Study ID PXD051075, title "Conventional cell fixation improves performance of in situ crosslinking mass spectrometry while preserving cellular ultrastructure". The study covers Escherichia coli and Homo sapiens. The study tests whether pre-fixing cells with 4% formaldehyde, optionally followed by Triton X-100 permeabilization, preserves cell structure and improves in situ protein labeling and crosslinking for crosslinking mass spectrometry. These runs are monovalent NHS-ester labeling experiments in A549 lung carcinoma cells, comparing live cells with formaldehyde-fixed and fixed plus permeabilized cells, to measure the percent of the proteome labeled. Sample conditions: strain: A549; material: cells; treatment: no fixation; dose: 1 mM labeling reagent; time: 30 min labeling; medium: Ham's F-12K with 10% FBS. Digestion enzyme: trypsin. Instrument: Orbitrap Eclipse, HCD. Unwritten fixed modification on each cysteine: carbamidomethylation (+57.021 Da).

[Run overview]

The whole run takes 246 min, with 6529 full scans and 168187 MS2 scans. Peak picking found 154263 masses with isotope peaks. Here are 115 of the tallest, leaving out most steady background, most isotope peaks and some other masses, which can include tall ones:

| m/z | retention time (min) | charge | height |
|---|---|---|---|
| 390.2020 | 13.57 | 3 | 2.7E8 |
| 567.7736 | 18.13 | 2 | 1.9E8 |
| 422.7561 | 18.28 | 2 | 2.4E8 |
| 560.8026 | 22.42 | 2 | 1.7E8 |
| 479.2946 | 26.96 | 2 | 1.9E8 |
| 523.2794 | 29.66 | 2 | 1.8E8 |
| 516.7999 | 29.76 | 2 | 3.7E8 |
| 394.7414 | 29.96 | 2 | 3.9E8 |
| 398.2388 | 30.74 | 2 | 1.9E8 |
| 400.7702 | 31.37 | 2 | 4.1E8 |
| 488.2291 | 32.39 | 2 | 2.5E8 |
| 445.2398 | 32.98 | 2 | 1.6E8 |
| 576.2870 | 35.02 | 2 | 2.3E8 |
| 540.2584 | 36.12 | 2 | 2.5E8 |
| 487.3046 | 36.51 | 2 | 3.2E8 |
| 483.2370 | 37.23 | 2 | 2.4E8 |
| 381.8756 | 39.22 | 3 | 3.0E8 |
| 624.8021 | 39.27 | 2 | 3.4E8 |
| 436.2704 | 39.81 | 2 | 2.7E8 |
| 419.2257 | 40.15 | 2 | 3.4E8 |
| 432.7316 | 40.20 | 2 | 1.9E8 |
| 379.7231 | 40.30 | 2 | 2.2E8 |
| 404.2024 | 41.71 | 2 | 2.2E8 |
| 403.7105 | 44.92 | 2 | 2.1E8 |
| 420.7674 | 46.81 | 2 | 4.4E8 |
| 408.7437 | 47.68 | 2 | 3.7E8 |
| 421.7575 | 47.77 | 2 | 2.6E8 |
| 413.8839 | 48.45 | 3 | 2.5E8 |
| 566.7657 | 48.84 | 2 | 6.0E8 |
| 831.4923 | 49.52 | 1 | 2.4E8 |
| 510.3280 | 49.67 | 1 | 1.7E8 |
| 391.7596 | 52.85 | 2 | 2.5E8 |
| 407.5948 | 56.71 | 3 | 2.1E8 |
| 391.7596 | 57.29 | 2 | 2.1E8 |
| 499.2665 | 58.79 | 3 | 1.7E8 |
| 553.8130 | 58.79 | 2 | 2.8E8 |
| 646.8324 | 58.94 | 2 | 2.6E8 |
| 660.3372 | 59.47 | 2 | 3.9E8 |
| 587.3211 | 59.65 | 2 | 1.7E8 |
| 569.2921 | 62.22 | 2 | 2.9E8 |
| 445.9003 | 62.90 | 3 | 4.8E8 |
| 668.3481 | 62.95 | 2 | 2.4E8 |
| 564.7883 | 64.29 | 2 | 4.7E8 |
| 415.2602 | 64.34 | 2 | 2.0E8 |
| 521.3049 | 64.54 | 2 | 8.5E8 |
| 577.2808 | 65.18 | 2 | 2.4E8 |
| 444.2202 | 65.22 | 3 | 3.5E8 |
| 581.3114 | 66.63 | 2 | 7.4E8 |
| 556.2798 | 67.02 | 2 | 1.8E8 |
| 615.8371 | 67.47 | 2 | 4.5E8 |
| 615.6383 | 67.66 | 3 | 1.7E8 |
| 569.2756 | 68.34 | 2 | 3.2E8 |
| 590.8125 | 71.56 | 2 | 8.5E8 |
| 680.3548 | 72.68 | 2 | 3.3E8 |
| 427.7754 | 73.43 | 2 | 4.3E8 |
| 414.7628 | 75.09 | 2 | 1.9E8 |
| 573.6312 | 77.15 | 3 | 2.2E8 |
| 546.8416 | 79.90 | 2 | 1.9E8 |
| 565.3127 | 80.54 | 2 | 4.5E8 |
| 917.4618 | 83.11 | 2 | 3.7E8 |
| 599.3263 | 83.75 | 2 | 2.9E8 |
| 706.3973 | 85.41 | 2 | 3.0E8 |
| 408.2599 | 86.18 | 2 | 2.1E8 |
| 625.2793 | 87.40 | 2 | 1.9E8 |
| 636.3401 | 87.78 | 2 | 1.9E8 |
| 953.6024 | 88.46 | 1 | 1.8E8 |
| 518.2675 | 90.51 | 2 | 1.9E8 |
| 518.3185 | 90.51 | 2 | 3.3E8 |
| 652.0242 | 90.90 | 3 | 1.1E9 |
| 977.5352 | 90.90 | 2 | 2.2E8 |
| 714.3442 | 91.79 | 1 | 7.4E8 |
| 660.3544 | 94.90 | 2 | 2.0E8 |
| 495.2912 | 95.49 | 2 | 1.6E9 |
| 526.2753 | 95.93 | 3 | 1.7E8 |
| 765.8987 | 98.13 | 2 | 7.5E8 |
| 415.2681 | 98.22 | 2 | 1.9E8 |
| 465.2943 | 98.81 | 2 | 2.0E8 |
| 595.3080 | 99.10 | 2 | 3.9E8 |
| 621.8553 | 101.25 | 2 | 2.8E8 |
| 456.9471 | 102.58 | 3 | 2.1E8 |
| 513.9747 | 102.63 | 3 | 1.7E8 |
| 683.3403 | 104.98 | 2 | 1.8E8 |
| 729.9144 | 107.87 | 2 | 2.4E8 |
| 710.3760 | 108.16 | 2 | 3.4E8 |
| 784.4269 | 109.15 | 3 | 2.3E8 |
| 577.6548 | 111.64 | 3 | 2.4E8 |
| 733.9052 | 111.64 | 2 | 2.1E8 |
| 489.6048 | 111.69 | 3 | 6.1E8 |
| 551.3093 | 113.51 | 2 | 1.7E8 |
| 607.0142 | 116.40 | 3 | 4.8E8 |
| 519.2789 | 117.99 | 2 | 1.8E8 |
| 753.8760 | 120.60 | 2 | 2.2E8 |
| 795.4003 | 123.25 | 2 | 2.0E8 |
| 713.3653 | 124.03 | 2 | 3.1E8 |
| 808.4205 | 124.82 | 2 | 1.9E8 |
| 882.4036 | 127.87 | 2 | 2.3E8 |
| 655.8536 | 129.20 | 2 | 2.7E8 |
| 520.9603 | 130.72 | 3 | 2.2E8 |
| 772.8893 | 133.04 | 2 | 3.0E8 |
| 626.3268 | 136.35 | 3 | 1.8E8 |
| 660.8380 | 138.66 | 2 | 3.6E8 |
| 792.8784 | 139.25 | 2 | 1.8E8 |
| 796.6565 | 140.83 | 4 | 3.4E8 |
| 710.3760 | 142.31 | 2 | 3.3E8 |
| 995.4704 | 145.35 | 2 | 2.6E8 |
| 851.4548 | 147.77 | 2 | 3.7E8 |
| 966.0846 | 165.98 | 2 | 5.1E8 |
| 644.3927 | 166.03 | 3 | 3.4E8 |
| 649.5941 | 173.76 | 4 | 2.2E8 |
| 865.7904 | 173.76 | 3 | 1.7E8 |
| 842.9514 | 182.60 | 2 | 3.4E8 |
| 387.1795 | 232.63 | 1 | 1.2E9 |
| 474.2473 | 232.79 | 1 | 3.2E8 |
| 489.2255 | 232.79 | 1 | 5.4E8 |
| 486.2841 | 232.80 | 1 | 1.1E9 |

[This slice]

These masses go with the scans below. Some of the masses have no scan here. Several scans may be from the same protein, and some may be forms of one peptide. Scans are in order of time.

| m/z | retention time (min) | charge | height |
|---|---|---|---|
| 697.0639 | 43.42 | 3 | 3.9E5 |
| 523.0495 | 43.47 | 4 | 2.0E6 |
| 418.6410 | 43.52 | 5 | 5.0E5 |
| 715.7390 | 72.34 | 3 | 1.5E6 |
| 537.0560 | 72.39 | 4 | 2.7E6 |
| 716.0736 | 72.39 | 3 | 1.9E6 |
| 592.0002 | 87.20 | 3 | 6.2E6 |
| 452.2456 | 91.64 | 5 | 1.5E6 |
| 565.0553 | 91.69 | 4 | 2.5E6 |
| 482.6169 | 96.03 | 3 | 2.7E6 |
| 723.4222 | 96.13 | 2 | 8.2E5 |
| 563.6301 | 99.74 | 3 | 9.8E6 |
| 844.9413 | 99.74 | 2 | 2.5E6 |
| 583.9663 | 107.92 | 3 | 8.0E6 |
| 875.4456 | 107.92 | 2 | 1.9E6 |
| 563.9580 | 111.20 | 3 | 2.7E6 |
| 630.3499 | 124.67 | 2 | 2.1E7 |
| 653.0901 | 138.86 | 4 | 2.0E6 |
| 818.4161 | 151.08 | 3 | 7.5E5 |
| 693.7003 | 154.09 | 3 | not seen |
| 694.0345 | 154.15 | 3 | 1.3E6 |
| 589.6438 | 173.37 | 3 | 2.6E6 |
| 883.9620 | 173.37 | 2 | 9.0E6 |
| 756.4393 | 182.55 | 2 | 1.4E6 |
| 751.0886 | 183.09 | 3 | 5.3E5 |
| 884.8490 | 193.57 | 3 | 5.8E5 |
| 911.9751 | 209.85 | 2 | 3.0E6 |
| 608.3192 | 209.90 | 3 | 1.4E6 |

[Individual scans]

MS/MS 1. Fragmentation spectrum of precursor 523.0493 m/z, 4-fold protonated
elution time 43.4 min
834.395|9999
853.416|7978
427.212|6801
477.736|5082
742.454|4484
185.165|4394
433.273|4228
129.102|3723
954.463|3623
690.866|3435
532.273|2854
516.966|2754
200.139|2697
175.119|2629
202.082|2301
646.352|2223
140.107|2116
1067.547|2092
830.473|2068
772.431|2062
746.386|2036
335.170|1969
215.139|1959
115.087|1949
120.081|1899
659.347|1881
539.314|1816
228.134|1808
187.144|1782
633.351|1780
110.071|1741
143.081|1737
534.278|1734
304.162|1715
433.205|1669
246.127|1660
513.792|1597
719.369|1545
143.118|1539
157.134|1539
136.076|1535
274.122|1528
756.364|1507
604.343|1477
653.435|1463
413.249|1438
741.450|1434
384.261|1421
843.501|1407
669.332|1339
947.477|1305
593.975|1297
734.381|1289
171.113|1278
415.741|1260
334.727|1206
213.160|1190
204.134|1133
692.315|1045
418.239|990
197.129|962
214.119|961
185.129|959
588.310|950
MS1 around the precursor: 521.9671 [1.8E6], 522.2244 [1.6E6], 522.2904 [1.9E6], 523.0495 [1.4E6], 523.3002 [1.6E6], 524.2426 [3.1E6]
Fragment matches: y1+ at 175.12, y2+ at 304.16, y3+ at 433.21, y4+ at 532.27, y5+ at 669.33, y5++ at 335.17, y6+ at 756.36, y7+ at 853.42, y7++ at 427.21, y8+ at 954.46, y8++ at 477.74, y9+ at 1067.55, y9++ at 534.28, b2+ at 143.08, a2+ at 115.09, imm. H at 110.07
Proposed peptide: AATKKPVVNIITPSHVEER
Probability correct: 99%

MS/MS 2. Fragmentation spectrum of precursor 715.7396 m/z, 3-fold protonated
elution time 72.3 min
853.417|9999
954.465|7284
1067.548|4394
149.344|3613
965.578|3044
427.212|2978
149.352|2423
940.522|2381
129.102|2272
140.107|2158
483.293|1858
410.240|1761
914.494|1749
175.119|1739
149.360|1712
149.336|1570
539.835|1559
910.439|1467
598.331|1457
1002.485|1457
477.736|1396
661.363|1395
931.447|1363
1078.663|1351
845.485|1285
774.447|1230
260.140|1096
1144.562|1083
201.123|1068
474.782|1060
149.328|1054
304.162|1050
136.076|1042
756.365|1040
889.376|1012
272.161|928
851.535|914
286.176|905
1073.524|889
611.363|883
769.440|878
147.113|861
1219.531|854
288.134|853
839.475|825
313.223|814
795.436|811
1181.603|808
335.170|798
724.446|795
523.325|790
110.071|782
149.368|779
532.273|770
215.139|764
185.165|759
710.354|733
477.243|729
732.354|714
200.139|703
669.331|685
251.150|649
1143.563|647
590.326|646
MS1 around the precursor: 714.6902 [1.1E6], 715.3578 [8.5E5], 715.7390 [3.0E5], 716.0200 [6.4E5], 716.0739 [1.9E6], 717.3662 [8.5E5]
Relative to scan 1, the neutral mass is about 56.03 Da heavier. The peaks in common include that scan's y5+, y5++, y6+, y7+, y7++, y8+, y8++ and y9+.
Fragment matches: y1+ at 175.12, y2+ at 304.16, y4+ at 532.27, y5+ at 669.33, y5++ at 335.17, y6+ at 756.37, y7+ at 853.42, y7++ at 427.21, y8+ at 954.47, y8++ at 477.74, y9+ at 1067.55, y14++ at 795.44, b8+ at 851.54, b9+ at 965.58, b9++ at 483.29, b10+ at 1078.66, b10++ at 539.84, b4-H2O+ at 410.24, b9-NH3++ at 474.78, IT internal at 215.14, TK(prop) internal at 286.18, K(prop)K internal at 313.22, PVVNI internal at 523.33, imm. H at 110.07
Proposed peptide: AATK(prop)KPVVNIITPSHVEER
Probability correct: 85%
Lower-ranked matches: AATKK(prop)PVVNIITPSHVEER [5%]

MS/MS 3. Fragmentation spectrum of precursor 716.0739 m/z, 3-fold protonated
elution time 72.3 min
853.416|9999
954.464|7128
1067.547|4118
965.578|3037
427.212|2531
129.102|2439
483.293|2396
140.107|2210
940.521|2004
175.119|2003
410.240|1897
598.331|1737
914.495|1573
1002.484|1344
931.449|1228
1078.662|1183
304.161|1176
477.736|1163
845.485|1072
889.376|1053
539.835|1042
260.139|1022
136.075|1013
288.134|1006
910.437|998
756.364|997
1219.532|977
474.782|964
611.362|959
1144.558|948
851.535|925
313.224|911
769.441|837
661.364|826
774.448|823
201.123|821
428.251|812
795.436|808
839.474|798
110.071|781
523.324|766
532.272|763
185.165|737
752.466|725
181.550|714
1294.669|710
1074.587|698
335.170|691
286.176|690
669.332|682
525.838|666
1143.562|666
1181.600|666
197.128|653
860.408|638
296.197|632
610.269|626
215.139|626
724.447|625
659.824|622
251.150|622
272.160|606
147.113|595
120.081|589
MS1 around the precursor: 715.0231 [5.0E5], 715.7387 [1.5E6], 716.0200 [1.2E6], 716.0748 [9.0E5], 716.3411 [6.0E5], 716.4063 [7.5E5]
Fragment matches: y1+ at 175.12, y2+ at 304.16, y4+ at 532.27, y5+ at 669.33, y5++ at 335.17, y6+ at 756.36, y7+ at 853.42, y7++ at 427.21, y8+ at 954.46, y8++ at 477.74, y9+ at 1067.55, y11+ at 1294.67, y14++ at 795.44, b4+ at 428.25, b7+ at 752.47, b8+ at 851.54, b9+ at 965.58, b9++ at 483.29, b10+ at 1078.66, b10++ at 539.84, b4-H2O+ at 410.24, b9-NH3++ at 474.78, PV internal at 197.13, IT internal at 215.14, TK(prop) internal at 286.18, PVV internal at 296.20, K(prop)K internal at 313.22, PVVNI internal at 523.32, imm. H at 110.07
Proposed peptide: AATK(prop)KPVVNIITPSHVEER at M+1
Probability correct: 90%

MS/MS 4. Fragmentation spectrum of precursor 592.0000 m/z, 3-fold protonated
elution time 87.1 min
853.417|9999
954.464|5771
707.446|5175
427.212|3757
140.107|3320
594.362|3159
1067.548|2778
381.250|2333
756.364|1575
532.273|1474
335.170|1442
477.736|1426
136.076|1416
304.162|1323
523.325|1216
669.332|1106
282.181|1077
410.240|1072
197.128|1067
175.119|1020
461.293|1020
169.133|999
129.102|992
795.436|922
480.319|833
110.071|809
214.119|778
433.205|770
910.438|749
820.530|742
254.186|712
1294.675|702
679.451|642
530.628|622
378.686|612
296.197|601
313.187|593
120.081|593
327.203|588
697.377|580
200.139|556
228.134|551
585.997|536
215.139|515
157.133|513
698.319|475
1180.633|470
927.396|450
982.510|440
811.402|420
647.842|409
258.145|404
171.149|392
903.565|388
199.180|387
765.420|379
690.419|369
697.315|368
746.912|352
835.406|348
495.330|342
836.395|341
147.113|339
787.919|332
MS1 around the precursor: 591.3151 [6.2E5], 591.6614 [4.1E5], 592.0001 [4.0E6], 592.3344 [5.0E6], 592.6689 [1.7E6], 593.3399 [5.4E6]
Against scan 2, the neutral mass is about 371.22 Da lighter. The peaks in common include that scan's y5++, y6+, y7+, y7++, y8+, y8++, y9+ and y14++. Shifted by that mass: that scan's b8+ to 480.32 (b4+ here), b9+ to 594.36 (b5+ here), b10+ to 707.45 (b6+ here).
Fragment matches: y1+ at 175.12, y2+ at 304.16, y3+ at 433.21, y4+ at 532.27, y5+ at 669.33, y5++ at 335.17, y6+ at 756.36, y6++ at 378.69, y7+ at 853.42, y7++ at 427.21, y8+ at 954.46, y8++ at 477.74, y9+ at 1067.55, y10+ at 1180.63, y11+ at 1294.68, y11++ at 647.84, y12++ at 697.38, y13++ at 746.91, y14++ at 795.44, y14+++ at 530.63, b2+ at 282.18, b3+ at 381.25, b4+ at 480.32, b5+ at 594.36, b6+ at 707.45, b7+ at 820.53, b8++ at 461.29, y7-H2O+ at 835.41, y7-NH3+ at 836.40, b6-NH3+ at 690.42, b8-H2O+ at 903.57, a1+ at 157.13, a2+ at 254.19, a6+ at 679.45, p-H2O+++ at 586.00, PV-CO internal at 169.13, PV internal at 197.13, NI-CO internal at 200.14, VN internal at 214.12, IT internal at 215.14, NI internal at 228.13, PVV internal at 296.20, VVN internal at 313.19, VNI internal at 327.20, PVVN internal at 410.24, PVVNI internal at 523.33, imm. H at 110.07
Proposed peptide: (prop)-KPVVNIITPSHVEER
Probability correct: 75%
Lower-ranked matches: K(prop)PVVNIITPSHVEER [15%]

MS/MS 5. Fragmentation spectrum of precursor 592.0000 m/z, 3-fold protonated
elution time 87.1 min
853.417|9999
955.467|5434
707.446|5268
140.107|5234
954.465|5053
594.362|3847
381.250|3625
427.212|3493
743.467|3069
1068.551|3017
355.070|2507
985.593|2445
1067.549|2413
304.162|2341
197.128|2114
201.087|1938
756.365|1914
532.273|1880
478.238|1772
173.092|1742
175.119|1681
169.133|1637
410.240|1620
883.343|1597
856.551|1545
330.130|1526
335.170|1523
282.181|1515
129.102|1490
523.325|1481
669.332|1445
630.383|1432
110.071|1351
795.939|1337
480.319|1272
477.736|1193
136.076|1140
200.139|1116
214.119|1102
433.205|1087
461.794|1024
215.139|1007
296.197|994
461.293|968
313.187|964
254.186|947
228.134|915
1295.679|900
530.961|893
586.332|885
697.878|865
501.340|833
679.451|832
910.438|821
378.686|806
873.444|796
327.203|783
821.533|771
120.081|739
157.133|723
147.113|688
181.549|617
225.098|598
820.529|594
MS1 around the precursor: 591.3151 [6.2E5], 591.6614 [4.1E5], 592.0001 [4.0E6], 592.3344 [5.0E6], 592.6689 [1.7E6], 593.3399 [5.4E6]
Fragment matches: y1+ at 175.12, y2+ at 304.16, y3+ at 433.21, y4+ at 532.27, y5+ at 669.33, y5++ at 335.17, y6+ at 756.37, y6++ at 378.69, y7+ at 853.42, y7++ at 427.21, y8+ at 954.47, y8++ at 477.74, y9+ at 1067.55, b2+ at 282.18, b3+ at 381.25, b4+ at 480.32, b5+ at 594.36, b6+ at 707.45, b7+ at 820.53, b8++ at 461.29, a1+ at 157.13, a2+ at 254.19, a6+ at 679.45, PV-CO internal at 169.13, PV internal at 197.13, NI-CO internal at 200.14, VN internal at 214.12, IT internal at 215.14, SH internal at 225.10, NI internal at 228.13, PVV internal at 296.20, VVN internal at 313.19, VNI internal at 327.20, PVVN internal at 410.24, PVVNI internal at 523.33, imm. H at 110.07, b8++ 13C at 461.79, y8+ 13C at 955.47, y9+ 13C at 1068.55
Proposed peptide: K(prop)PVVNIITPSHVEER
Probability correct: 50%
Lower-ranked matches: (prop)-KPVVNIITPSHVEER [25%]; something unlisted [25%]

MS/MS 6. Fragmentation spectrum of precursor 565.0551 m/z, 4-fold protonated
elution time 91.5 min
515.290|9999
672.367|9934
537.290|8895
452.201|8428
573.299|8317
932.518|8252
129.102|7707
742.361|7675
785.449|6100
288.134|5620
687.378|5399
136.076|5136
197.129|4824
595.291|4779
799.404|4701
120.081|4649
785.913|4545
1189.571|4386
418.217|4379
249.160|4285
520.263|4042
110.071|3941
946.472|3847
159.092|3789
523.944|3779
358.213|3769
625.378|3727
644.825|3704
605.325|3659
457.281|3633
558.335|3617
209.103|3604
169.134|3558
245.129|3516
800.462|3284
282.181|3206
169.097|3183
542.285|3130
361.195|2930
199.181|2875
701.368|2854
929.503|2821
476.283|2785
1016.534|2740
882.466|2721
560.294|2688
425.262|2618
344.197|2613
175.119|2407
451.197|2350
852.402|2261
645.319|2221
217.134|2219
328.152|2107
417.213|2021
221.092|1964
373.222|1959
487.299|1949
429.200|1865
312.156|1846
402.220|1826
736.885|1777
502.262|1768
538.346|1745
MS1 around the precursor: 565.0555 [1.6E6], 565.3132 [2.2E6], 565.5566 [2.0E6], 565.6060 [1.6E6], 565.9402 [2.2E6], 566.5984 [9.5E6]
Fragment matches: y1+ at 175.12, y4+ at 476.28, y5+ at 605.33, y7+ at 799.40, y8+ at 946.47, y10+ at 1189.57, y10++ at 595.29, y11++ at 644.83, y12++ at 701.37, y13++ at 736.89, y14+++ at 523.94, b2+ at 209.10, b5+ at 560.29, b7+ at 785.45, y18-NH3++ at 1016.53, b3-H2O+ at 328.15, b4-H2O+ at 429.20, b5-H2O+ at 542.29, b16-H2O++ at 882.47, PAL internal at 282.18, imm. H at 110.07, imm. F at 120.08, imm. W at 159.09
Proposed peptide: HAHTIKPALVGWFGHELSTR
Probability correct: 99%
Probably mixed in: VPFLVAETPR (2+, m/z 564.82): b2+ at 197.13, b3+ at 344.20, y3+ at 373.22, b4+ at 457.28, y4+ at 502.26, y5+ at 573.30, y6+ at 672.37, y8+ at 932.52

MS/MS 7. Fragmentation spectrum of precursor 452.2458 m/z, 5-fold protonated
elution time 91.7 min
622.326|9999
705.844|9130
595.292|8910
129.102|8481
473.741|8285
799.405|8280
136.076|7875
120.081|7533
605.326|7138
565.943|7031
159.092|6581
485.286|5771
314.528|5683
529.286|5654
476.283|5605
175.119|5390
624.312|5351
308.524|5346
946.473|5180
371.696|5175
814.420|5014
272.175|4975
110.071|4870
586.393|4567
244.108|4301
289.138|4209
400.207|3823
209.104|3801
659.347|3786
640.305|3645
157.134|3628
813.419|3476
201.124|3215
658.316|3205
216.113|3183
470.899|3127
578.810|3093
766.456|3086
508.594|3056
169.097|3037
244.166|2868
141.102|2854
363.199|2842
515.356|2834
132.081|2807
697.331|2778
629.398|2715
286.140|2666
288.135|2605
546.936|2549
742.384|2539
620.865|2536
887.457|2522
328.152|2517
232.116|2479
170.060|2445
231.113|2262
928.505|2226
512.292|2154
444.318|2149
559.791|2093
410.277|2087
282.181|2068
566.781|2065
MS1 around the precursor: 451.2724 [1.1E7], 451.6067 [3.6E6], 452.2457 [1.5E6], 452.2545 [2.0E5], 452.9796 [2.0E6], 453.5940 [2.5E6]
Same neutral mass as scan 6, at another charge and at about the same time. The peaks in common include that scan's b2+, y1+, y4+, y5+, y7+, y8+ and y10++.
Fragment matches: y1+ at 175.12, y3+ at 363.20, y4+ at 476.28, y5+ at 605.33, y6+ at 742.38, y6++ at 371.70, y7+ at 799.41, y7++ at 400.21, y8+ at 946.47, y8++ at 473.74, y9++ at 566.78, y10++ at 595.29, b2+ at 209.10, b9++ at 485.29, b3-H2O+ at 328.15, PAL internal at 282.18, IKPA internal at 410.28, imm. H at 110.07, imm. F at 120.08, imm. W at 159.09
Proposed peptide: HAHTIKPALVGWFGHELSTR
Probability correct: 99%

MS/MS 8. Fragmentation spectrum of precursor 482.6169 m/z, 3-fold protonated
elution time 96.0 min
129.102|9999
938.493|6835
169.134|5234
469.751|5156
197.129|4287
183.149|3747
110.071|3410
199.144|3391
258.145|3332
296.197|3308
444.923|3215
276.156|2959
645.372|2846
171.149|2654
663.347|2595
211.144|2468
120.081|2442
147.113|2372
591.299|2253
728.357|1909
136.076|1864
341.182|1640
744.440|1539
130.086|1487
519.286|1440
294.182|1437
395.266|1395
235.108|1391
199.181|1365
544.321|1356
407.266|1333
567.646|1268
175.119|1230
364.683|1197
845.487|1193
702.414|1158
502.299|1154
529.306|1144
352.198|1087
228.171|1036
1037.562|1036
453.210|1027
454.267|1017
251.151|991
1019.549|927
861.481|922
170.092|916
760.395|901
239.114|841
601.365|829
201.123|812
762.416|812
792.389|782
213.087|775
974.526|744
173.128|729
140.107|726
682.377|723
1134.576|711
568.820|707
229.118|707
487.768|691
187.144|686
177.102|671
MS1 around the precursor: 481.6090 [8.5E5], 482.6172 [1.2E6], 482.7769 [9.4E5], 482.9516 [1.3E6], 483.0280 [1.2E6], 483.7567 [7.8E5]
Fragment matches: y1+ at 147.11, y2+ at 276.16, y5+ at 591.30, y6+ at 728.36, y6++ at 364.68, y8+ at 938.49, y8++ at 469.75, y9+ at 1037.56, y9++ at 519.29, y10++ at 568.82, y12+++ at 444.92, b2+ at 211.14, y1-H2O+ at 129.10, y1-NH3+ at 130.09, y2-H2O+ at 258.15, y9-H2O+ at 1019.55, a2+ at 183.15, PVV internal at 296.20, PVVV internal at 395.27, HSLD internal at 453.21, PLHSLD internal at 663.35, imm. H at 110.07
Proposed peptide: LPVVVPLHSLDEK
Probability correct: 99%
Probably mixed in: KVPDKLLDSSTVTHLFK (4+, m/z 482.78): b2+ at 228.17, y2+ at 294.18, y3+ at 407.27, y4+ at 544.32, y5+ at 645.37, y6+ at 744.44, y7+ at 845.49, y10+ at 1134.58

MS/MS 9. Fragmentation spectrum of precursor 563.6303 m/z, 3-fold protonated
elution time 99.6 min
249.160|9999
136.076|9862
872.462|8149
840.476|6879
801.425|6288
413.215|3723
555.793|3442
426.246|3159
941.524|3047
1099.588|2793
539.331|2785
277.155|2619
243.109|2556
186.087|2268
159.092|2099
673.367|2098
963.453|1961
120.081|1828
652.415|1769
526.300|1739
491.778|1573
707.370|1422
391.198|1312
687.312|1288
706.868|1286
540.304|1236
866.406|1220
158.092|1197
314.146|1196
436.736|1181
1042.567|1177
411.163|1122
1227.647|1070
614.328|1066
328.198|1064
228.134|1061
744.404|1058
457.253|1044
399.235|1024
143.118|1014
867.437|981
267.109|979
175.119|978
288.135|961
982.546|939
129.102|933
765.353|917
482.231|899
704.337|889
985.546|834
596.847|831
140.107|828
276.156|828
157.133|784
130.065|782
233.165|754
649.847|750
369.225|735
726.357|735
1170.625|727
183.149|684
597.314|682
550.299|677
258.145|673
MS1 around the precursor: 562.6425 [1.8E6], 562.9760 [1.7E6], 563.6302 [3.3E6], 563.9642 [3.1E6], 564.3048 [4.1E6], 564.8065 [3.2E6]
Fragment matches: y2+ at 276.16, y3+ at 413.22, y4+ at 526.30, y5+ at 673.37, y6+ at 744.40, y7+ at 801.43, y8+ at 872.46, y8++ at 436.74, y9+ at 985.55, y10+ at 1042.57, y11+ at 1099.59, y11++ at 550.30, y12+ at 1170.63, y13+ at 1227.65, y13++ at 614.33, y14++ at 649.85, y15++ at 706.87, b2+ at 277.16, b3+ at 391.20, b8+ at 704.34, b15++ at 707.37, y1-H2O+ at 129.10, y2-H2O+ at 258.15, b8-NH3+ at 687.31, a2+ at 249.16, NA-CO internal at 158.09, NA internal at 186.09, LN internal at 228.13, NAG internal at 243.11, HE internal at 267.11, NAGA internal at 314.15, imm. F at 120.08, imm. Y at 136.08
Proposed peptide: YLNAGAGGIAGAFIHEK
Probability correct: 99%

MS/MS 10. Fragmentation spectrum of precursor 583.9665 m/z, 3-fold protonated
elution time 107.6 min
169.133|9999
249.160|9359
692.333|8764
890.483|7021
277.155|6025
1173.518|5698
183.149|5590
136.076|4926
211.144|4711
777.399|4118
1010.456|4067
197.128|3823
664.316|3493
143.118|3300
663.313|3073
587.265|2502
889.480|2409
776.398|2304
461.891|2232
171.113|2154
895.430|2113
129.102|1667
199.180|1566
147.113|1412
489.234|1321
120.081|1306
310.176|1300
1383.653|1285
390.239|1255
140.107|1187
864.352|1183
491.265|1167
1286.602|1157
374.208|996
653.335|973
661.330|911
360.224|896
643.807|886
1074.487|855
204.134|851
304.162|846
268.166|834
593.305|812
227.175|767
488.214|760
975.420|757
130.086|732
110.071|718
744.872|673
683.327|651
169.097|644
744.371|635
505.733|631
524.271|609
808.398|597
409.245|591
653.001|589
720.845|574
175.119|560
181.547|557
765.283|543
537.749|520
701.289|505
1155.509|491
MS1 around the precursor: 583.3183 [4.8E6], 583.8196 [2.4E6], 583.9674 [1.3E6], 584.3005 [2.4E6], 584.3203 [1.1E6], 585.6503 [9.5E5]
Fragment matches: y1+ at 147.11, y2+ at 310.18, y3+ at 409.25, y4+ at 524.27, y5+ at 661.33, y6+ at 808.40, y7+ at 895.43, y8+ at 1010.46, y8++ at 505.73, y9+ at 1173.52, y9++ at 587.27, y10+ at 1286.60, y10++ at 643.81, y11+ at 1383.65, y11++ at 692.33, b2+ at 171.11, b3+ at 268.17, y1-H2O+ at 129.10, y1-NH3+ at 130.09, y9-H2O+ at 1155.51, y11-H2O++ at 683.33, a2+ at 143.12, PLY internal at 374.21, PLYN(deam) internal at 489.23, imm. H at 110.07, imm. F at 120.08, imm. Y at 136.08
Proposed peptide: VAPVPLYN(deam)SFHDVYK
Probability correct: 99%

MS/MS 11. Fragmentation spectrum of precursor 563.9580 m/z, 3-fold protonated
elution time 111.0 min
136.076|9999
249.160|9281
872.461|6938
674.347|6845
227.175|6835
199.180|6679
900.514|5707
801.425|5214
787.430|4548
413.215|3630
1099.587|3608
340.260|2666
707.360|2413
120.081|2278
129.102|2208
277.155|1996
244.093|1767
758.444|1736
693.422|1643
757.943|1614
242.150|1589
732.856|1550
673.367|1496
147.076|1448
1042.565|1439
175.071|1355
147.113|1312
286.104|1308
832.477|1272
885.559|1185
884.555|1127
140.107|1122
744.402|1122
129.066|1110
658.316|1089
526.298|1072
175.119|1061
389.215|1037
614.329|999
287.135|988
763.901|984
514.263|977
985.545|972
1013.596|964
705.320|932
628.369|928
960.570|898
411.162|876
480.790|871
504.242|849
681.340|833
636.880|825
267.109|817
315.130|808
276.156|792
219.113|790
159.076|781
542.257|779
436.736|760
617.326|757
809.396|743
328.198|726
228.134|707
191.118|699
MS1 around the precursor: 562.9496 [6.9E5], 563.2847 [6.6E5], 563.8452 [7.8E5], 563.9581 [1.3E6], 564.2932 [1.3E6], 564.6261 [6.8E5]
Against scan 9, this peptide measures about 0.98 Da heavier. Recurring here: scan 9's y6+, y7+, y8+, y8++, y9+, y10+, y11+ and y13++. Moved by the same mass, divided by the ion's charge: scan 9's b8+ to 705.32, y15++ to 707.36.
Fragment matches: y1+ at 147.11, y2+ at 276.16, y3+ at 413.22, y4+ at 526.30, y5+ at 673.37, y6+ at 744.40, y7+ at 801.43, y8+ at 872.46, y8++ at 436.74, y9+ at 985.55, y10+ at 1042.57, y11+ at 1099.59, y13++ at 614.33, y15++ at 707.36, y16++ at 763.90, b2+ at 277.16, b8+ at 705.32, y1-H2O+ at 129.10, a2+ at 249.16, AG internal at 129.07, AF-CO internal at 191.12, AF internal at 219.11, GGI internal at 228.13, GIA internal at 242.15, N(deam)AG internal at 244.09, HE internal at 267.11, N(deam)AGA internal at 315.13, imm. F at 120.08, imm. Y at 136.08
Proposed peptide: YLN(deam)AGAGGIAGAFIHEK
Probability correct: 95%

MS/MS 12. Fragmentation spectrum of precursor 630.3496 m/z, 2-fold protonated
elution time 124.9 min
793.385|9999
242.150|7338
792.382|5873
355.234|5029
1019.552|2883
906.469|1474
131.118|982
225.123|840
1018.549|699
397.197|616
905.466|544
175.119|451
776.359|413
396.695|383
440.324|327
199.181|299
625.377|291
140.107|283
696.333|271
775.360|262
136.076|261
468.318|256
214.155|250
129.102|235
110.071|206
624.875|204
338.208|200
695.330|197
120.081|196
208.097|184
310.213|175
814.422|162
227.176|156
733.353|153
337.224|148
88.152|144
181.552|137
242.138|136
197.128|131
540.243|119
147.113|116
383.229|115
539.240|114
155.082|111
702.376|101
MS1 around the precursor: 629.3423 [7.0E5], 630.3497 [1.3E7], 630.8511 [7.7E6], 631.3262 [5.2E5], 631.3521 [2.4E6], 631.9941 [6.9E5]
Fragment matches: y1+ at 175.12, y4+ at 539.24, y6+ at 695.33, y7+ at 792.38, y7++ at 396.70, y8+ at 905.47, y9+ at 1018.55, b2+ at 242.15, b3+ at 355.23, b4+ at 468.32, y7-NH3+ at 775.36, b2-NH3+ at 225.12, b3-H2O+ at 337.22, b3-NH3+ at 338.21, a2+ at 214.16, a4+ at 440.32, PG internal at 155.08, LI-CO internal at 199.18, LI internal at 227.18, imm. F at 120.08
Proposed peptide: LQLIPGVCGFR
Probability correct: 99%

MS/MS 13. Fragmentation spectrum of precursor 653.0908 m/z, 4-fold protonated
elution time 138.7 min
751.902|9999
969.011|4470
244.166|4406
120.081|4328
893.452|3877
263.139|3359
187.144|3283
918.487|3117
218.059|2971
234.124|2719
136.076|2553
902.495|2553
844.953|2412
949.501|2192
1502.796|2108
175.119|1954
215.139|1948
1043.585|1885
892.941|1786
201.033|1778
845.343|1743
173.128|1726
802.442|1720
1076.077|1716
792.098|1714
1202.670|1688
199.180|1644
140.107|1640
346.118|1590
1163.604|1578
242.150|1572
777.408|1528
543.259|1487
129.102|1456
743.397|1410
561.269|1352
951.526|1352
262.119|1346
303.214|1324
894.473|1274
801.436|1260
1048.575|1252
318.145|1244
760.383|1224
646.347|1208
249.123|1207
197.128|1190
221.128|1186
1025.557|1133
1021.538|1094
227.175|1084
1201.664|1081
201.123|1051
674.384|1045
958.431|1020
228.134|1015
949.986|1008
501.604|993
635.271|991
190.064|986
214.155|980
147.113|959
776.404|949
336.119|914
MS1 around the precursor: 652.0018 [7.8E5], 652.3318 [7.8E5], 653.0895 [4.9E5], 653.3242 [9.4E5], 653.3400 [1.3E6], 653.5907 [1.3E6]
Fragment matches: y1+ at 175.12, y2+ at 303.21, y5+ at 674.38, y6+ at 802.44, y8+ at 1048.58, y9+ at 1163.60, y10++ at 646.35, y12+ at 1502.80, y12++ at 751.90, y12+++ at 501.60, y13++ at 801.44, y14++ at 844.95, y15++ at 918.49, y16++ at 969.01, y17++ at 1025.56, y18++ at 1076.08, b2+ at 218.06, b3+ at 346.12, a2+ at 190.06, LT-CO internal at 187.14, VP internal at 197.13, QL-CO internal at 214.16, LT internal at 215.14, TF-CO internal at 221.13, QL internal at 242.15, TF internal at 249.12, imm. F at 120.08
Proposed peptide: GCQLTITFSVPNKDVFQELEKR
Probability correct: 99%

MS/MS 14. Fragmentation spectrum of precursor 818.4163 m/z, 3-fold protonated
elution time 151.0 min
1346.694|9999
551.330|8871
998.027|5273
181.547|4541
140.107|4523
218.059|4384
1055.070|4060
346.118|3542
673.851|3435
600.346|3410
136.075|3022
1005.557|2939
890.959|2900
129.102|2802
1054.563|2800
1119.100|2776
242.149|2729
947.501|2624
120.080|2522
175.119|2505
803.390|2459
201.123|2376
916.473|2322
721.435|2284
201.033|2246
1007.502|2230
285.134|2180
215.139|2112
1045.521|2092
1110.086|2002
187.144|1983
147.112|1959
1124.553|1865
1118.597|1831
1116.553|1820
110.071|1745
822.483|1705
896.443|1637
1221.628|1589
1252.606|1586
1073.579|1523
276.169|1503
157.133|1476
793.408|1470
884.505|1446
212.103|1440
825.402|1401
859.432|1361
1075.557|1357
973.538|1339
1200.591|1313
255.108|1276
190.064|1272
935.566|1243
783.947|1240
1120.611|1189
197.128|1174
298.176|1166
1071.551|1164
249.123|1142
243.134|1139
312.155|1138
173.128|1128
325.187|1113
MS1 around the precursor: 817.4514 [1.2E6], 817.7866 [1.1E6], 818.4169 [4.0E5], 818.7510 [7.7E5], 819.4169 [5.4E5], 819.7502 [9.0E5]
Compared with scan 13, the neutral mass is about 156.11 Da lighter. Shared peaks include scan 13's b2+ and b3+. Moved by the same mass, divided by the ion's charge: that scan's y2+ to 147.11 (y1+ here), y9+ to 1007.50 (y8+ here), y12+ to 1346.69 (y11+ here), y12++ to 673.85 (y11++ here), y16++ to 890.96 (y15++ here).
Fragment matches: y1+ at 147.11, y6+ at 793.41, y8+ at 1007.50, y11+ at 1346.69, y11++ at 673.85, y15++ at 890.96, y16++ at 947.50, y17++ at 998.03, y18++ at 1054.56, y19++ at 1118.60, b2+ at 218.06, b3+ at 346.12, y1-H2O+ at 129.10, y19-NH3++ at 1110.09, a2+ at 190.06, imm. F at 120.08, y18++ 13C at 1055.07, y19++ 13C at 1119.10
Proposed peptide: GCQLTITFSVPNKDVFQELEK
Probability correct: 90%

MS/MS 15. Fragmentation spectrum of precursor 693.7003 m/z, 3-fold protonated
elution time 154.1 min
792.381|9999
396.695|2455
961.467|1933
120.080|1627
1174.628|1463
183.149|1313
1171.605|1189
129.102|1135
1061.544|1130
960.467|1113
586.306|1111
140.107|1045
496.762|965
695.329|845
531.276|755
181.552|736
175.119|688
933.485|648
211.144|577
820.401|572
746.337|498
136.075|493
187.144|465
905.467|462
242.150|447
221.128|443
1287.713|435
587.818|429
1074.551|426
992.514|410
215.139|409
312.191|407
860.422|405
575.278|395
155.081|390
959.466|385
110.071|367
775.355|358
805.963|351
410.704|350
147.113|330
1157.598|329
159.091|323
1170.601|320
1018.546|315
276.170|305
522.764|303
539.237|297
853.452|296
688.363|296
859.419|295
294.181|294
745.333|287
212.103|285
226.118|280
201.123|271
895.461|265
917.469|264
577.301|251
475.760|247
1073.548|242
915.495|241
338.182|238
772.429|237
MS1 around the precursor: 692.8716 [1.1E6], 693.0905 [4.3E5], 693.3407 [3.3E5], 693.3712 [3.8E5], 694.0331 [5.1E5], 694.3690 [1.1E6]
Against scan 12, this peptide measures about 819.39 Da heavier. Recurring here: scan 12's y1+, y4+, y6+, y7+, y7++, y8+ and y9+. Moved by the same mass: scan 12's b2+ to 1061.54 (b8+ here), b3+ to 1174.63 (b9+ here), b4+ to 1287.71 (b10+ here).
Fragment matches: y1+ at 175.12, y4+ at 539.24, y6+ at 695.33, y7+ at 792.38, y7++ at 396.70, y8+ at 905.47, y9+ at 1018.55, b2+ at 276.17, b6+ at 820.40, b6++ at 410.70, b7+ at 933.49, b8+ at 1061.54, b8++ at 531.28, b9+ at 1174.63, b9++ at 587.82, b10+ at 1287.71, y7-NH3+ at 775.36, b8-NH3++ at 522.76, b9-NH3+ at 1157.60, PG internal at 155.08, IP-CO internal at 183.15, IP internal at 211.14, LQ internal at 242.15, imm. F at 120.08
Proposed peptide: FKMDNK(prop)LQLIPGVCGFR
Probability correct: 85%
Lower-ranked matches: something unlisted [15%]

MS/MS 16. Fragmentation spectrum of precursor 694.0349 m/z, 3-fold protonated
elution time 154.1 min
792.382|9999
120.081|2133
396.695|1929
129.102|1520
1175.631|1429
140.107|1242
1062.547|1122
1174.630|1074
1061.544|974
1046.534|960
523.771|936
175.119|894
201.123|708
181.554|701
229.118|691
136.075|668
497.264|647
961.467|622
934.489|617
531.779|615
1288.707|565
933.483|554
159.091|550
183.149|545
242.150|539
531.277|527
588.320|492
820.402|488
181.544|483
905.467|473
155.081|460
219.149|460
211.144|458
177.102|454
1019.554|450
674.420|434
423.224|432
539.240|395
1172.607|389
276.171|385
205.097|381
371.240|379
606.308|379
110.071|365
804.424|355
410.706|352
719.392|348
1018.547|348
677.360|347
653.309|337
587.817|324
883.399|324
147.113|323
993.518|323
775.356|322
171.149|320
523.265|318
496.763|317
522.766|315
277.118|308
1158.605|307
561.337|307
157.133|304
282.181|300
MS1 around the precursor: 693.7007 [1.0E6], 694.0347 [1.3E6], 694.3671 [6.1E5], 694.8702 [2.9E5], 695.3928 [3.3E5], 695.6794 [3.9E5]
Fragment matches: y1+ at 175.12, y4+ at 539.24, y7+ at 792.38, y7++ at 396.70, y8+ at 905.47, y9+ at 1018.55, b2+ at 276.17, b6+ at 820.40, b6++ at 410.71, b7+ at 933.48, b8+ at 1061.54, b8++ at 531.28, b9+ at 1174.63, b9++ at 587.82, y7-NH3+ at 775.36, b8-NH3++ at 522.77, PG internal at 155.08, GF-CO internal at 177.10, IP-CO internal at 183.15, GF internal at 205.10, IP internal at 211.14, LQ internal at 242.15, imm. F at 120.08, b8-NH3++ 13C at 523.27, b8++ 13C at 531.78, b9++ 13C at 588.32, b7+ 13C at 934.49, y9+ 13C at 1019.55, b8+ 13C at 1062.55, b9+ 13C at 1175.63
Proposed peptide: FKMDNK(prop)LQLIPGVCGFR at M+1
Probability correct: 75%
Lower-ranked matches: something unlisted [25%]

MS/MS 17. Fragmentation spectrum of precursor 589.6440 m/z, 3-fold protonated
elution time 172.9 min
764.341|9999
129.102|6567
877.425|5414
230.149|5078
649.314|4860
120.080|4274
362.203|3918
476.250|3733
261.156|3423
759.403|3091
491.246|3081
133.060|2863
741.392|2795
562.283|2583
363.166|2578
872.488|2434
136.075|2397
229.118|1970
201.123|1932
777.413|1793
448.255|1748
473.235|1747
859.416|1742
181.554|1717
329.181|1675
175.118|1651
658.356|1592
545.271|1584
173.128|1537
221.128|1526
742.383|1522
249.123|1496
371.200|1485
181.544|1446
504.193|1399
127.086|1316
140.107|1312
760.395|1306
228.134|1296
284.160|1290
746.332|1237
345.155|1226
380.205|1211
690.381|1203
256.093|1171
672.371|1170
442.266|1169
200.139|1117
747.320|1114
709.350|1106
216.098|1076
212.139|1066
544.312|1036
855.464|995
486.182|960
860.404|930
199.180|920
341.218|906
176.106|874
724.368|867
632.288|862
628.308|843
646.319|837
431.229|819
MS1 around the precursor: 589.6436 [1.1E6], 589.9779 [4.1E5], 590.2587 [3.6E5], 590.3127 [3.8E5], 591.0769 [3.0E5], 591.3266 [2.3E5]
Fragment matches: y1+ at 133.06, y2+ at 261.16, y3+ at 362.20, y4+ at 491.25, y5+ at 562.28, y6+ at 649.31, y7+ at 764.34, y8+ at 877.43, b2+ at 249.12, b3+ at 363.17, b4+ at 476.25, b6+ at 690.38, b7+ at 777.41, y4-H2O+ at 473.24, y6-NH3+ at 632.29, y7-H2O+ at 746.33, y7-NH3+ at 747.32, y8-H2O+ at 859.42, y8-NH3+ at 860.40, b3-H2O+ at 345.16, b6-H2O+ at 672.37, b7-H2O+ at 759.40, b8-H2O+ at 872.49, a2+ at 221.13, a4+ at 448.26, SI-CO internal at 173.13, NL-CO internal at 200.14, SI internal at 201.12, TK-H2O internal at 212.14, TN internal at 216.10, NL internal at 228.13, LD internal at 229.12, TK internal at 230.15, TNL internal at 329.18, NLL internal at 341.22, TNLL internal at 442.27, imm. F at 120.08
Proposed peptide: FTNLLTSILDSAETKN
Probability correct: 99%

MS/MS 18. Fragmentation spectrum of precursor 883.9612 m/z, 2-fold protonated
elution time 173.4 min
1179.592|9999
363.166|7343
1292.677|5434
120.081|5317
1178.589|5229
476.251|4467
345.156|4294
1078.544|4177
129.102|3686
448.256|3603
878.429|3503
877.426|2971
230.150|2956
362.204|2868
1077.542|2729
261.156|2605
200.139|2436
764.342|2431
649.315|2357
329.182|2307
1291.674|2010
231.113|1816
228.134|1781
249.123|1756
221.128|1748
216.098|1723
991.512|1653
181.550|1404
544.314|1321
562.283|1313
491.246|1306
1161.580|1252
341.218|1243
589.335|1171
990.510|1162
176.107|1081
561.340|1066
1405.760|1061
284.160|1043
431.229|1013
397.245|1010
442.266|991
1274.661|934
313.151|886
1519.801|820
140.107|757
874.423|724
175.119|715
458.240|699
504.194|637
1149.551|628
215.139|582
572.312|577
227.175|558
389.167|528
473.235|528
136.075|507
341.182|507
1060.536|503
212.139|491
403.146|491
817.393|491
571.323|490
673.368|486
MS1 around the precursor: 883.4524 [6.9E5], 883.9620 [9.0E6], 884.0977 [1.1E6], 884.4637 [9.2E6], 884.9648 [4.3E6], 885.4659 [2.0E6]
The same neutral mass as scan 17, in a different charge state and at about the same time. Shared peaks include that scan's b4+, y2+, y3+, y4+, y5+, y6+, y7+ and y8+.
Fragment matches: y2+ at 261.16, y3+ at 362.20, y4+ at 491.25, y5+ at 562.28, y6+ at 649.32, y7+ at 764.34, y8+ at 877.43, y9+ at 990.51, y10+ at 1077.54, y11+ at 1178.59, y12+ at 1291.67, b2+ at 249.12, b3+ at 363.17, b4+ at 476.25, b5+ at 589.34, y4-H2O+ at 473.24, b2-H2O+ at 231.11, b3-H2O+ at 345.16, b4-H2O+ at 458.24, b5-H2O+ at 571.32, b5-NH3+ at 572.31, a2+ at 221.13, a4+ at 448.26, a5+ at 561.34, NL-CO internal at 200.14, TK-H2O internal at 212.14, LT internal at 215.14, TN internal at 216.10, LL internal at 227.18, NL internal at 228.13, TK internal at 230.15, TNL internal at 329.18, NLL internal at 341.22, SAET internal at 389.17, DSAE internal at 403.15, TNLL internal at 442.27, imm. F at 120.08
Proposed peptide: FTNLLTSILDSAETKN
Probability correct: 99%

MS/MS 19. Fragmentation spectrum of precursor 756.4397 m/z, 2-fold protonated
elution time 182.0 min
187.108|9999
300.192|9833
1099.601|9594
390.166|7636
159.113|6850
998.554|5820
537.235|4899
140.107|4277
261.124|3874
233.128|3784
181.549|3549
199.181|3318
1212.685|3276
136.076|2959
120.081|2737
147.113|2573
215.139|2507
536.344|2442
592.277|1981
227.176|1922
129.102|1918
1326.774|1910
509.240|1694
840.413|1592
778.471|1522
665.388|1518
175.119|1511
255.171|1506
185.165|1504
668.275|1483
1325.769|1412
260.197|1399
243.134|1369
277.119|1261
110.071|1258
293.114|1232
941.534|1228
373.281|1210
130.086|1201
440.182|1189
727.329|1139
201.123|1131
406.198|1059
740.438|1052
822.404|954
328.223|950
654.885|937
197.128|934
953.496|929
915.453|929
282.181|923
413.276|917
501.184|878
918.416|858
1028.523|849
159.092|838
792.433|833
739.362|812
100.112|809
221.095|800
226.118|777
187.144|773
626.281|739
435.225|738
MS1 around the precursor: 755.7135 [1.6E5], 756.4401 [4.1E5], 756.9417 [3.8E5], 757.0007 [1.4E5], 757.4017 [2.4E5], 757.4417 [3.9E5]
Fragment matches: y1+ at 147.11, y2+ at 260.20, y3+ at 373.28, y4+ at 536.34, y5+ at 665.39, y6+ at 778.47, y7+ at 941.53, y8+ at 998.55, y9+ at 1099.60, y10+ at 1212.69, y11+ at 1325.77, b2+ at 187.11, b3+ at 300.19, b4+ at 413.28, y1-H2O+ at 129.10, y1-NH3+ at 130.09, b3-H2O+ at 282.18, a2+ at 159.11, LT-CO internal at 187.14, LT-H2O internal at 197.13, LL-CO internal at 199.18, LT internal at 215.14, LL internal at 227.18, LE internal at 243.13, EY internal at 293.11, LLT internal at 328.22, YLE internal at 406.20, LTGY internal at 435.23, imm. Y at 136.08, y11+ 13C at 1326.77
Proposed peptide: SVLLTGYLEYLIK
Probability correct: 99%

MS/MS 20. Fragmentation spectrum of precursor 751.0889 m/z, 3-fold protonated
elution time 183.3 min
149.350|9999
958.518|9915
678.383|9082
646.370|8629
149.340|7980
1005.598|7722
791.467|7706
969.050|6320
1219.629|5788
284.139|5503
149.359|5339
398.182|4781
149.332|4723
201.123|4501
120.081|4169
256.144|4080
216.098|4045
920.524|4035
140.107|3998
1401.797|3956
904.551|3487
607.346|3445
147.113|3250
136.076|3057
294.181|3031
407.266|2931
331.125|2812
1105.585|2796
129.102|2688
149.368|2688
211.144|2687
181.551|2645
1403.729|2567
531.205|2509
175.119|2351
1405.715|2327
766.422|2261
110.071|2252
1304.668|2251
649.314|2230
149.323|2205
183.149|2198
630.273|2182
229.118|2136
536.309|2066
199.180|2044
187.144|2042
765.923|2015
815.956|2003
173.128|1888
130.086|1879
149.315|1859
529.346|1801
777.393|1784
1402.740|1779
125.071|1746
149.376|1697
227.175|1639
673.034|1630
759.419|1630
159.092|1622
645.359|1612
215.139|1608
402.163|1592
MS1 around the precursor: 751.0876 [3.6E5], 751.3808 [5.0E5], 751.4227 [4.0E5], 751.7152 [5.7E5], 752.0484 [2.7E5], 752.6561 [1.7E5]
Fragment matches: y1+ at 147.11, y2+ at 294.18, y3+ at 407.27, y4+ at 536.31, y11+ at 1304.67, y12+ at 1403.73, y16++ at 920.52, y17++ at 969.05, y17+++ at 646.37, b2+ at 201.12, y1-H2O+ at 129.10, y1-NH3+ at 130.09, a2+ at 173.13, imm. H at 110.07, imm. F at 120.08
Proposed peptide: ISNPPILLVCSLHASLEIFK
Probability correct: 90%
Probably mixed in: SQDAEVGDGTTSVTLLAAEFLK (3+, m/z 751.38): b2+ at 216.10, b3+ at 331.13, b4+ at 402.16, b5+ at 531.21, y5+ at 607.35, b6+ at 630.27, y6+ at 678.38, y7+ at 791.47, y8+ at 904.55, y9+ at 1005.60

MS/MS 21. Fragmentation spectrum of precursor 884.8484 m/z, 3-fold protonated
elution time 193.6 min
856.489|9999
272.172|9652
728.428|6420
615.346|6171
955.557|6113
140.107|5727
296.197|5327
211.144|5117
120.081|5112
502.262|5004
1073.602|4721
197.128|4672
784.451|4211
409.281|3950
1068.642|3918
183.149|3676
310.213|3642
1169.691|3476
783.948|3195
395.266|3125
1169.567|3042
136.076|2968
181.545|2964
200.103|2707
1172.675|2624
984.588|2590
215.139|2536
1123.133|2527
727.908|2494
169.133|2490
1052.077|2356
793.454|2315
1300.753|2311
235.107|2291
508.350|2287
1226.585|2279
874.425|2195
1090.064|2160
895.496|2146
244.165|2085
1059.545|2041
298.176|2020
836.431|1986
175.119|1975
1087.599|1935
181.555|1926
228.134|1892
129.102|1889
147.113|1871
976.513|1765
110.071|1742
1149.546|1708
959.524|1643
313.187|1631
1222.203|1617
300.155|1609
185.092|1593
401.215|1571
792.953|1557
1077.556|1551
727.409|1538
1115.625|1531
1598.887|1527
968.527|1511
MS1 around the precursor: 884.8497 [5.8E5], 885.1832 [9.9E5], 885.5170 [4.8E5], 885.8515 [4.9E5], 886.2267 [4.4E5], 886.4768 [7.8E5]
Fragment matches: y1+ at 175.12, y2+ at 272.17, y3+ at 401.22, y4+ at 502.26, y5+ at 615.35, y6+ at 728.43, y7+ at 856.49, y8+ at 955.56, y9+ at 1068.64, y10+ at 1169.69, b2+ at 211.14, b3+ at 310.21, b4+ at 409.28, b5+ at 508.35, b14++ at 792.95, y16-NH3++ at 959.52, b14-H2O++ at 783.95, a2+ at 183.15, PV-CO internal at 169.13, PV internal at 197.13, TL internal at 215.14, VQ internal at 228.13, PVV internal at 296.20, PVVV internal at 395.27, imm. H at 110.07, b14-H2O++ 13C at 784.45, b14++ 13C at 793.45
Proposed peptide: LPVVVPLHSLDEK(prop)TLVQILTEPR
Probability correct: 90%

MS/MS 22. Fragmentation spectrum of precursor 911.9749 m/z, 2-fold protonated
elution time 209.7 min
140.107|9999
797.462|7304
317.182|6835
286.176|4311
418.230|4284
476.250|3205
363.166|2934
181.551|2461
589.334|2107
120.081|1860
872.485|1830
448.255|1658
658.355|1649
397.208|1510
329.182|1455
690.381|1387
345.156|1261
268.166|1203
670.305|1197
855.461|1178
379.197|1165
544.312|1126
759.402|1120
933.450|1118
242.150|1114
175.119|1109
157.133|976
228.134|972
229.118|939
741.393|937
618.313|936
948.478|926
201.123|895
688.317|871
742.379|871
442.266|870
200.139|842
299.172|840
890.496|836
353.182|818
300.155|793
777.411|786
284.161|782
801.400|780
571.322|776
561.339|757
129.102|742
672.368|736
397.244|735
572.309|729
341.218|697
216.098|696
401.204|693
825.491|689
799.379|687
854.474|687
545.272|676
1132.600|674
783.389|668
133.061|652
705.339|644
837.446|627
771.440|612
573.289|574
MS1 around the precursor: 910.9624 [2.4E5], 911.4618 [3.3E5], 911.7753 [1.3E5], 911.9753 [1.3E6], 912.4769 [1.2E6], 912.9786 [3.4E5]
Compared with scan 17, the neutral mass is about 56.03 Da heavier. The peaks in common include scan 17's b3+, b4+, b6+, b7+ and y1+. Shifted by that mass: that scan's y2+ to 317.18, y3+ to 418.23, y5+ to 618.31, y6+ to 705.34, y8+ to 933.45.
Fragment matches: y1+ at 133.06, y2+ at 317.18, y3+ at 418.23, y5+ at 618.31, y6+ at 705.34, y8+ at 933.45, b3+ at 363.17, b4+ at 476.25, b5+ at 589.33, b6+ at 690.38, b7+ at 777.41, b8+ at 890.50, y2-H2O+ at 299.17, y2-NH3+ at 300.16, y3-NH3+ at 401.20, y6-NH3+ at 688.32, b3-H2O+ at 345.16, b5-H2O+ at 571.32, b5-NH3+ at 572.31, b6-H2O+ at 672.37, b7-H2O+ at 759.40, b8-H2O+ at 872.49, a4+ at 448.26, a5+ at 561.34, TNL internal at 329.18, NLL internal at 341.22, TNLL internal at 442.27, imm. F at 120.08
Proposed peptide: FTNLLTSILDSAETK(prop)N
Probability correct: 90%

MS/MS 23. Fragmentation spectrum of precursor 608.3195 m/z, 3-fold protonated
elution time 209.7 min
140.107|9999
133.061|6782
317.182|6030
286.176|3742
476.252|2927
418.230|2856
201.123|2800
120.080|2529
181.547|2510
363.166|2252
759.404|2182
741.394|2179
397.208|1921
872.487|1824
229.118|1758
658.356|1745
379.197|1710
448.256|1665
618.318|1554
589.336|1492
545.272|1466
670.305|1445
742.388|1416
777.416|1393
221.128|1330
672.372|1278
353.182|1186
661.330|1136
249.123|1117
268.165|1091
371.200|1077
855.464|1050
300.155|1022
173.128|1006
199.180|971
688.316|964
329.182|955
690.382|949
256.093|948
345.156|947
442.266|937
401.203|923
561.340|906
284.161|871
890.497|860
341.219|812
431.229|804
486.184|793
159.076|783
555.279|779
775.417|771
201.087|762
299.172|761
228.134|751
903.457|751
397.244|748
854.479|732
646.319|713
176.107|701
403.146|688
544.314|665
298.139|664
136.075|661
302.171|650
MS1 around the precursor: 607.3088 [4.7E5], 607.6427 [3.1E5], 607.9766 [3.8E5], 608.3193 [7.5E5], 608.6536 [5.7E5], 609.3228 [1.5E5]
Same neutral mass as scan 22, in a different charge state and at about the same time. Shared peaks include that scan's b4+, b5+, b6+, b7+, b8+, y1+, y2+ and y3+.
Fragment matches: y1+ at 133.06, y2+ at 317.18, y3+ at 418.23, b2+ at 249.12, b3+ at 363.17, b4+ at 476.25, b5+ at 589.34, b6+ at 690.38, b7+ at 777.42, b8+ at 890.50, y2-H2O+ at 299.17, y2-NH3+ at 300.16, y3-NH3+ at 401.20, y6-NH3+ at 688.32, b3-H2O+ at 345.16, b6-H2O+ at 672.37, b7-H2O+ at 759.40, b8-H2O+ at 872.49, a2+ at 221.13, a4+ at 448.26, a5+ at 561.34, SA internal at 159.08, SI-CO internal at 173.13, AE internal at 201.09, SI internal at 201.12, NL internal at 228.13, LD internal at 229.12, TK(prop)-H2O internal at 268.17, LTS-H2O internal at 284.16, TK(prop) internal at 286.18, LTS internal at 302.17, TNL internal at 329.18, NLL internal at 341.22, DSAE internal at 403.15, TNLL internal at 442.27, imm. F at 120.08
Proposed peptide: FTNLLTSILDSAETK(prop)N
Probability correct: 90%

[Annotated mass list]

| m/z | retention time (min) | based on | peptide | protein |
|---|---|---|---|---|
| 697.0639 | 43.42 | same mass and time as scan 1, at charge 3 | AATKKPVVNIITPSHVEER | KYNU |
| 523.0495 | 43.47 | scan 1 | AATKKPVVNIITPSHVEER | KYNU |
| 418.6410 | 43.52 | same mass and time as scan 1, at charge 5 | AATKKPVVNIITPSHVEER | KYNU |
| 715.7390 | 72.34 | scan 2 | AATK(prop)KPVVNIITPSHVEER (site uncertain) | KYNU |
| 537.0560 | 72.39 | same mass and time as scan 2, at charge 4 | AATK(prop)KPVVNIITPSHVEER (site uncertain) | KYNU |
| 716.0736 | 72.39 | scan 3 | AATK(prop)KPVVNIITPSHVEER at M+1 | KYNU |
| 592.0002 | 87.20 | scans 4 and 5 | (prop)-KPVVNIITPSHVEER (site uncertain) | KYNU |
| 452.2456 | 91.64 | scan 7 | HAHTIKPALVGWFGHELSTR | KYNU |
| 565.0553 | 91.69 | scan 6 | HAHTIKPALVGWFGHELSTR | KYNU |
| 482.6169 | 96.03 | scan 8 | LPVVVPLHSLDEK | CLPX |
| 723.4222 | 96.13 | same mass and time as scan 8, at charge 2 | LPVVVPLHSLDEK | CLPX |
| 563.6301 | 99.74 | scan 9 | YLNAGAGGIAGAFIHEK | KYNU |
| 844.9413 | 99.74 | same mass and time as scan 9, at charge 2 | YLNAGAGGIAGAFIHEK | KYNU |
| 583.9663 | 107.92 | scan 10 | VAPVPLYN(deam)SFHDVYK | KYNU |
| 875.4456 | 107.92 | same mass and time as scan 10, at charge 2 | VAPVPLYN(deam)SFHDVYK | KYNU |
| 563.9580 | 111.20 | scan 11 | YLN(deam)AGAGGIAGAFIHEK | KYNU |
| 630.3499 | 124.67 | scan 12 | LQLIPGVCGFR | KYNU |
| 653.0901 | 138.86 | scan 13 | GCQLTITFSVPNKDVFQELEKR | KYNU |
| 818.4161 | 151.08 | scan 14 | GCQLTITFSVPNKDVFQELEK | KYNU |
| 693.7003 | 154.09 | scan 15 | FKMDNK(prop)LQLIPGVCGFR | KYNU |
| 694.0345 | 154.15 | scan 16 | FKMDNK(prop)LQLIPGVCGFR at M+1 (uncertain) | KYNU, if the peptide is right |
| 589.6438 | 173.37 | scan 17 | FTNLLTSILDSAETKN | KYNU |
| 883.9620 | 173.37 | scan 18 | FTNLLTSILDSAETKN | KYNU |
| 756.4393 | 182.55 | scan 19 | SVLLTGYLEYLIK | KYNU |
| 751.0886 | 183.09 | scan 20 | ISNPPILLVCSLHASLEIFK | KYNU |
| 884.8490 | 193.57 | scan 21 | LPVVVPLHSLDEK(prop)TLVQILTEPR | CLPX |
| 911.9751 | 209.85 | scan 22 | FTNLLTSILDSAETK(prop)N | KYNU |
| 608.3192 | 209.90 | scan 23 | FTNLLTSILDSAETK(prop)N | KYNU |

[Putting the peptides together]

- Scans 1, 2, 3, 4, 6, 7, 9, 10, 11, 12, 13, 14, 15, 17, 18, 19, 20, 22 and 23: 12 peptides of Kynureninase (KYNU, Q16719). These scans cover residues 277-350, 361-373, 381-421 and 435-465 of its 465 residues. Scans 5 and 16 may belong here too.
- Scans 8 and 21: 2 peptides of ATP-dependent clpX-like chaperone, mitochondrial (CLPX, O76031). These scans cover residues 500-522 of its 633 residues.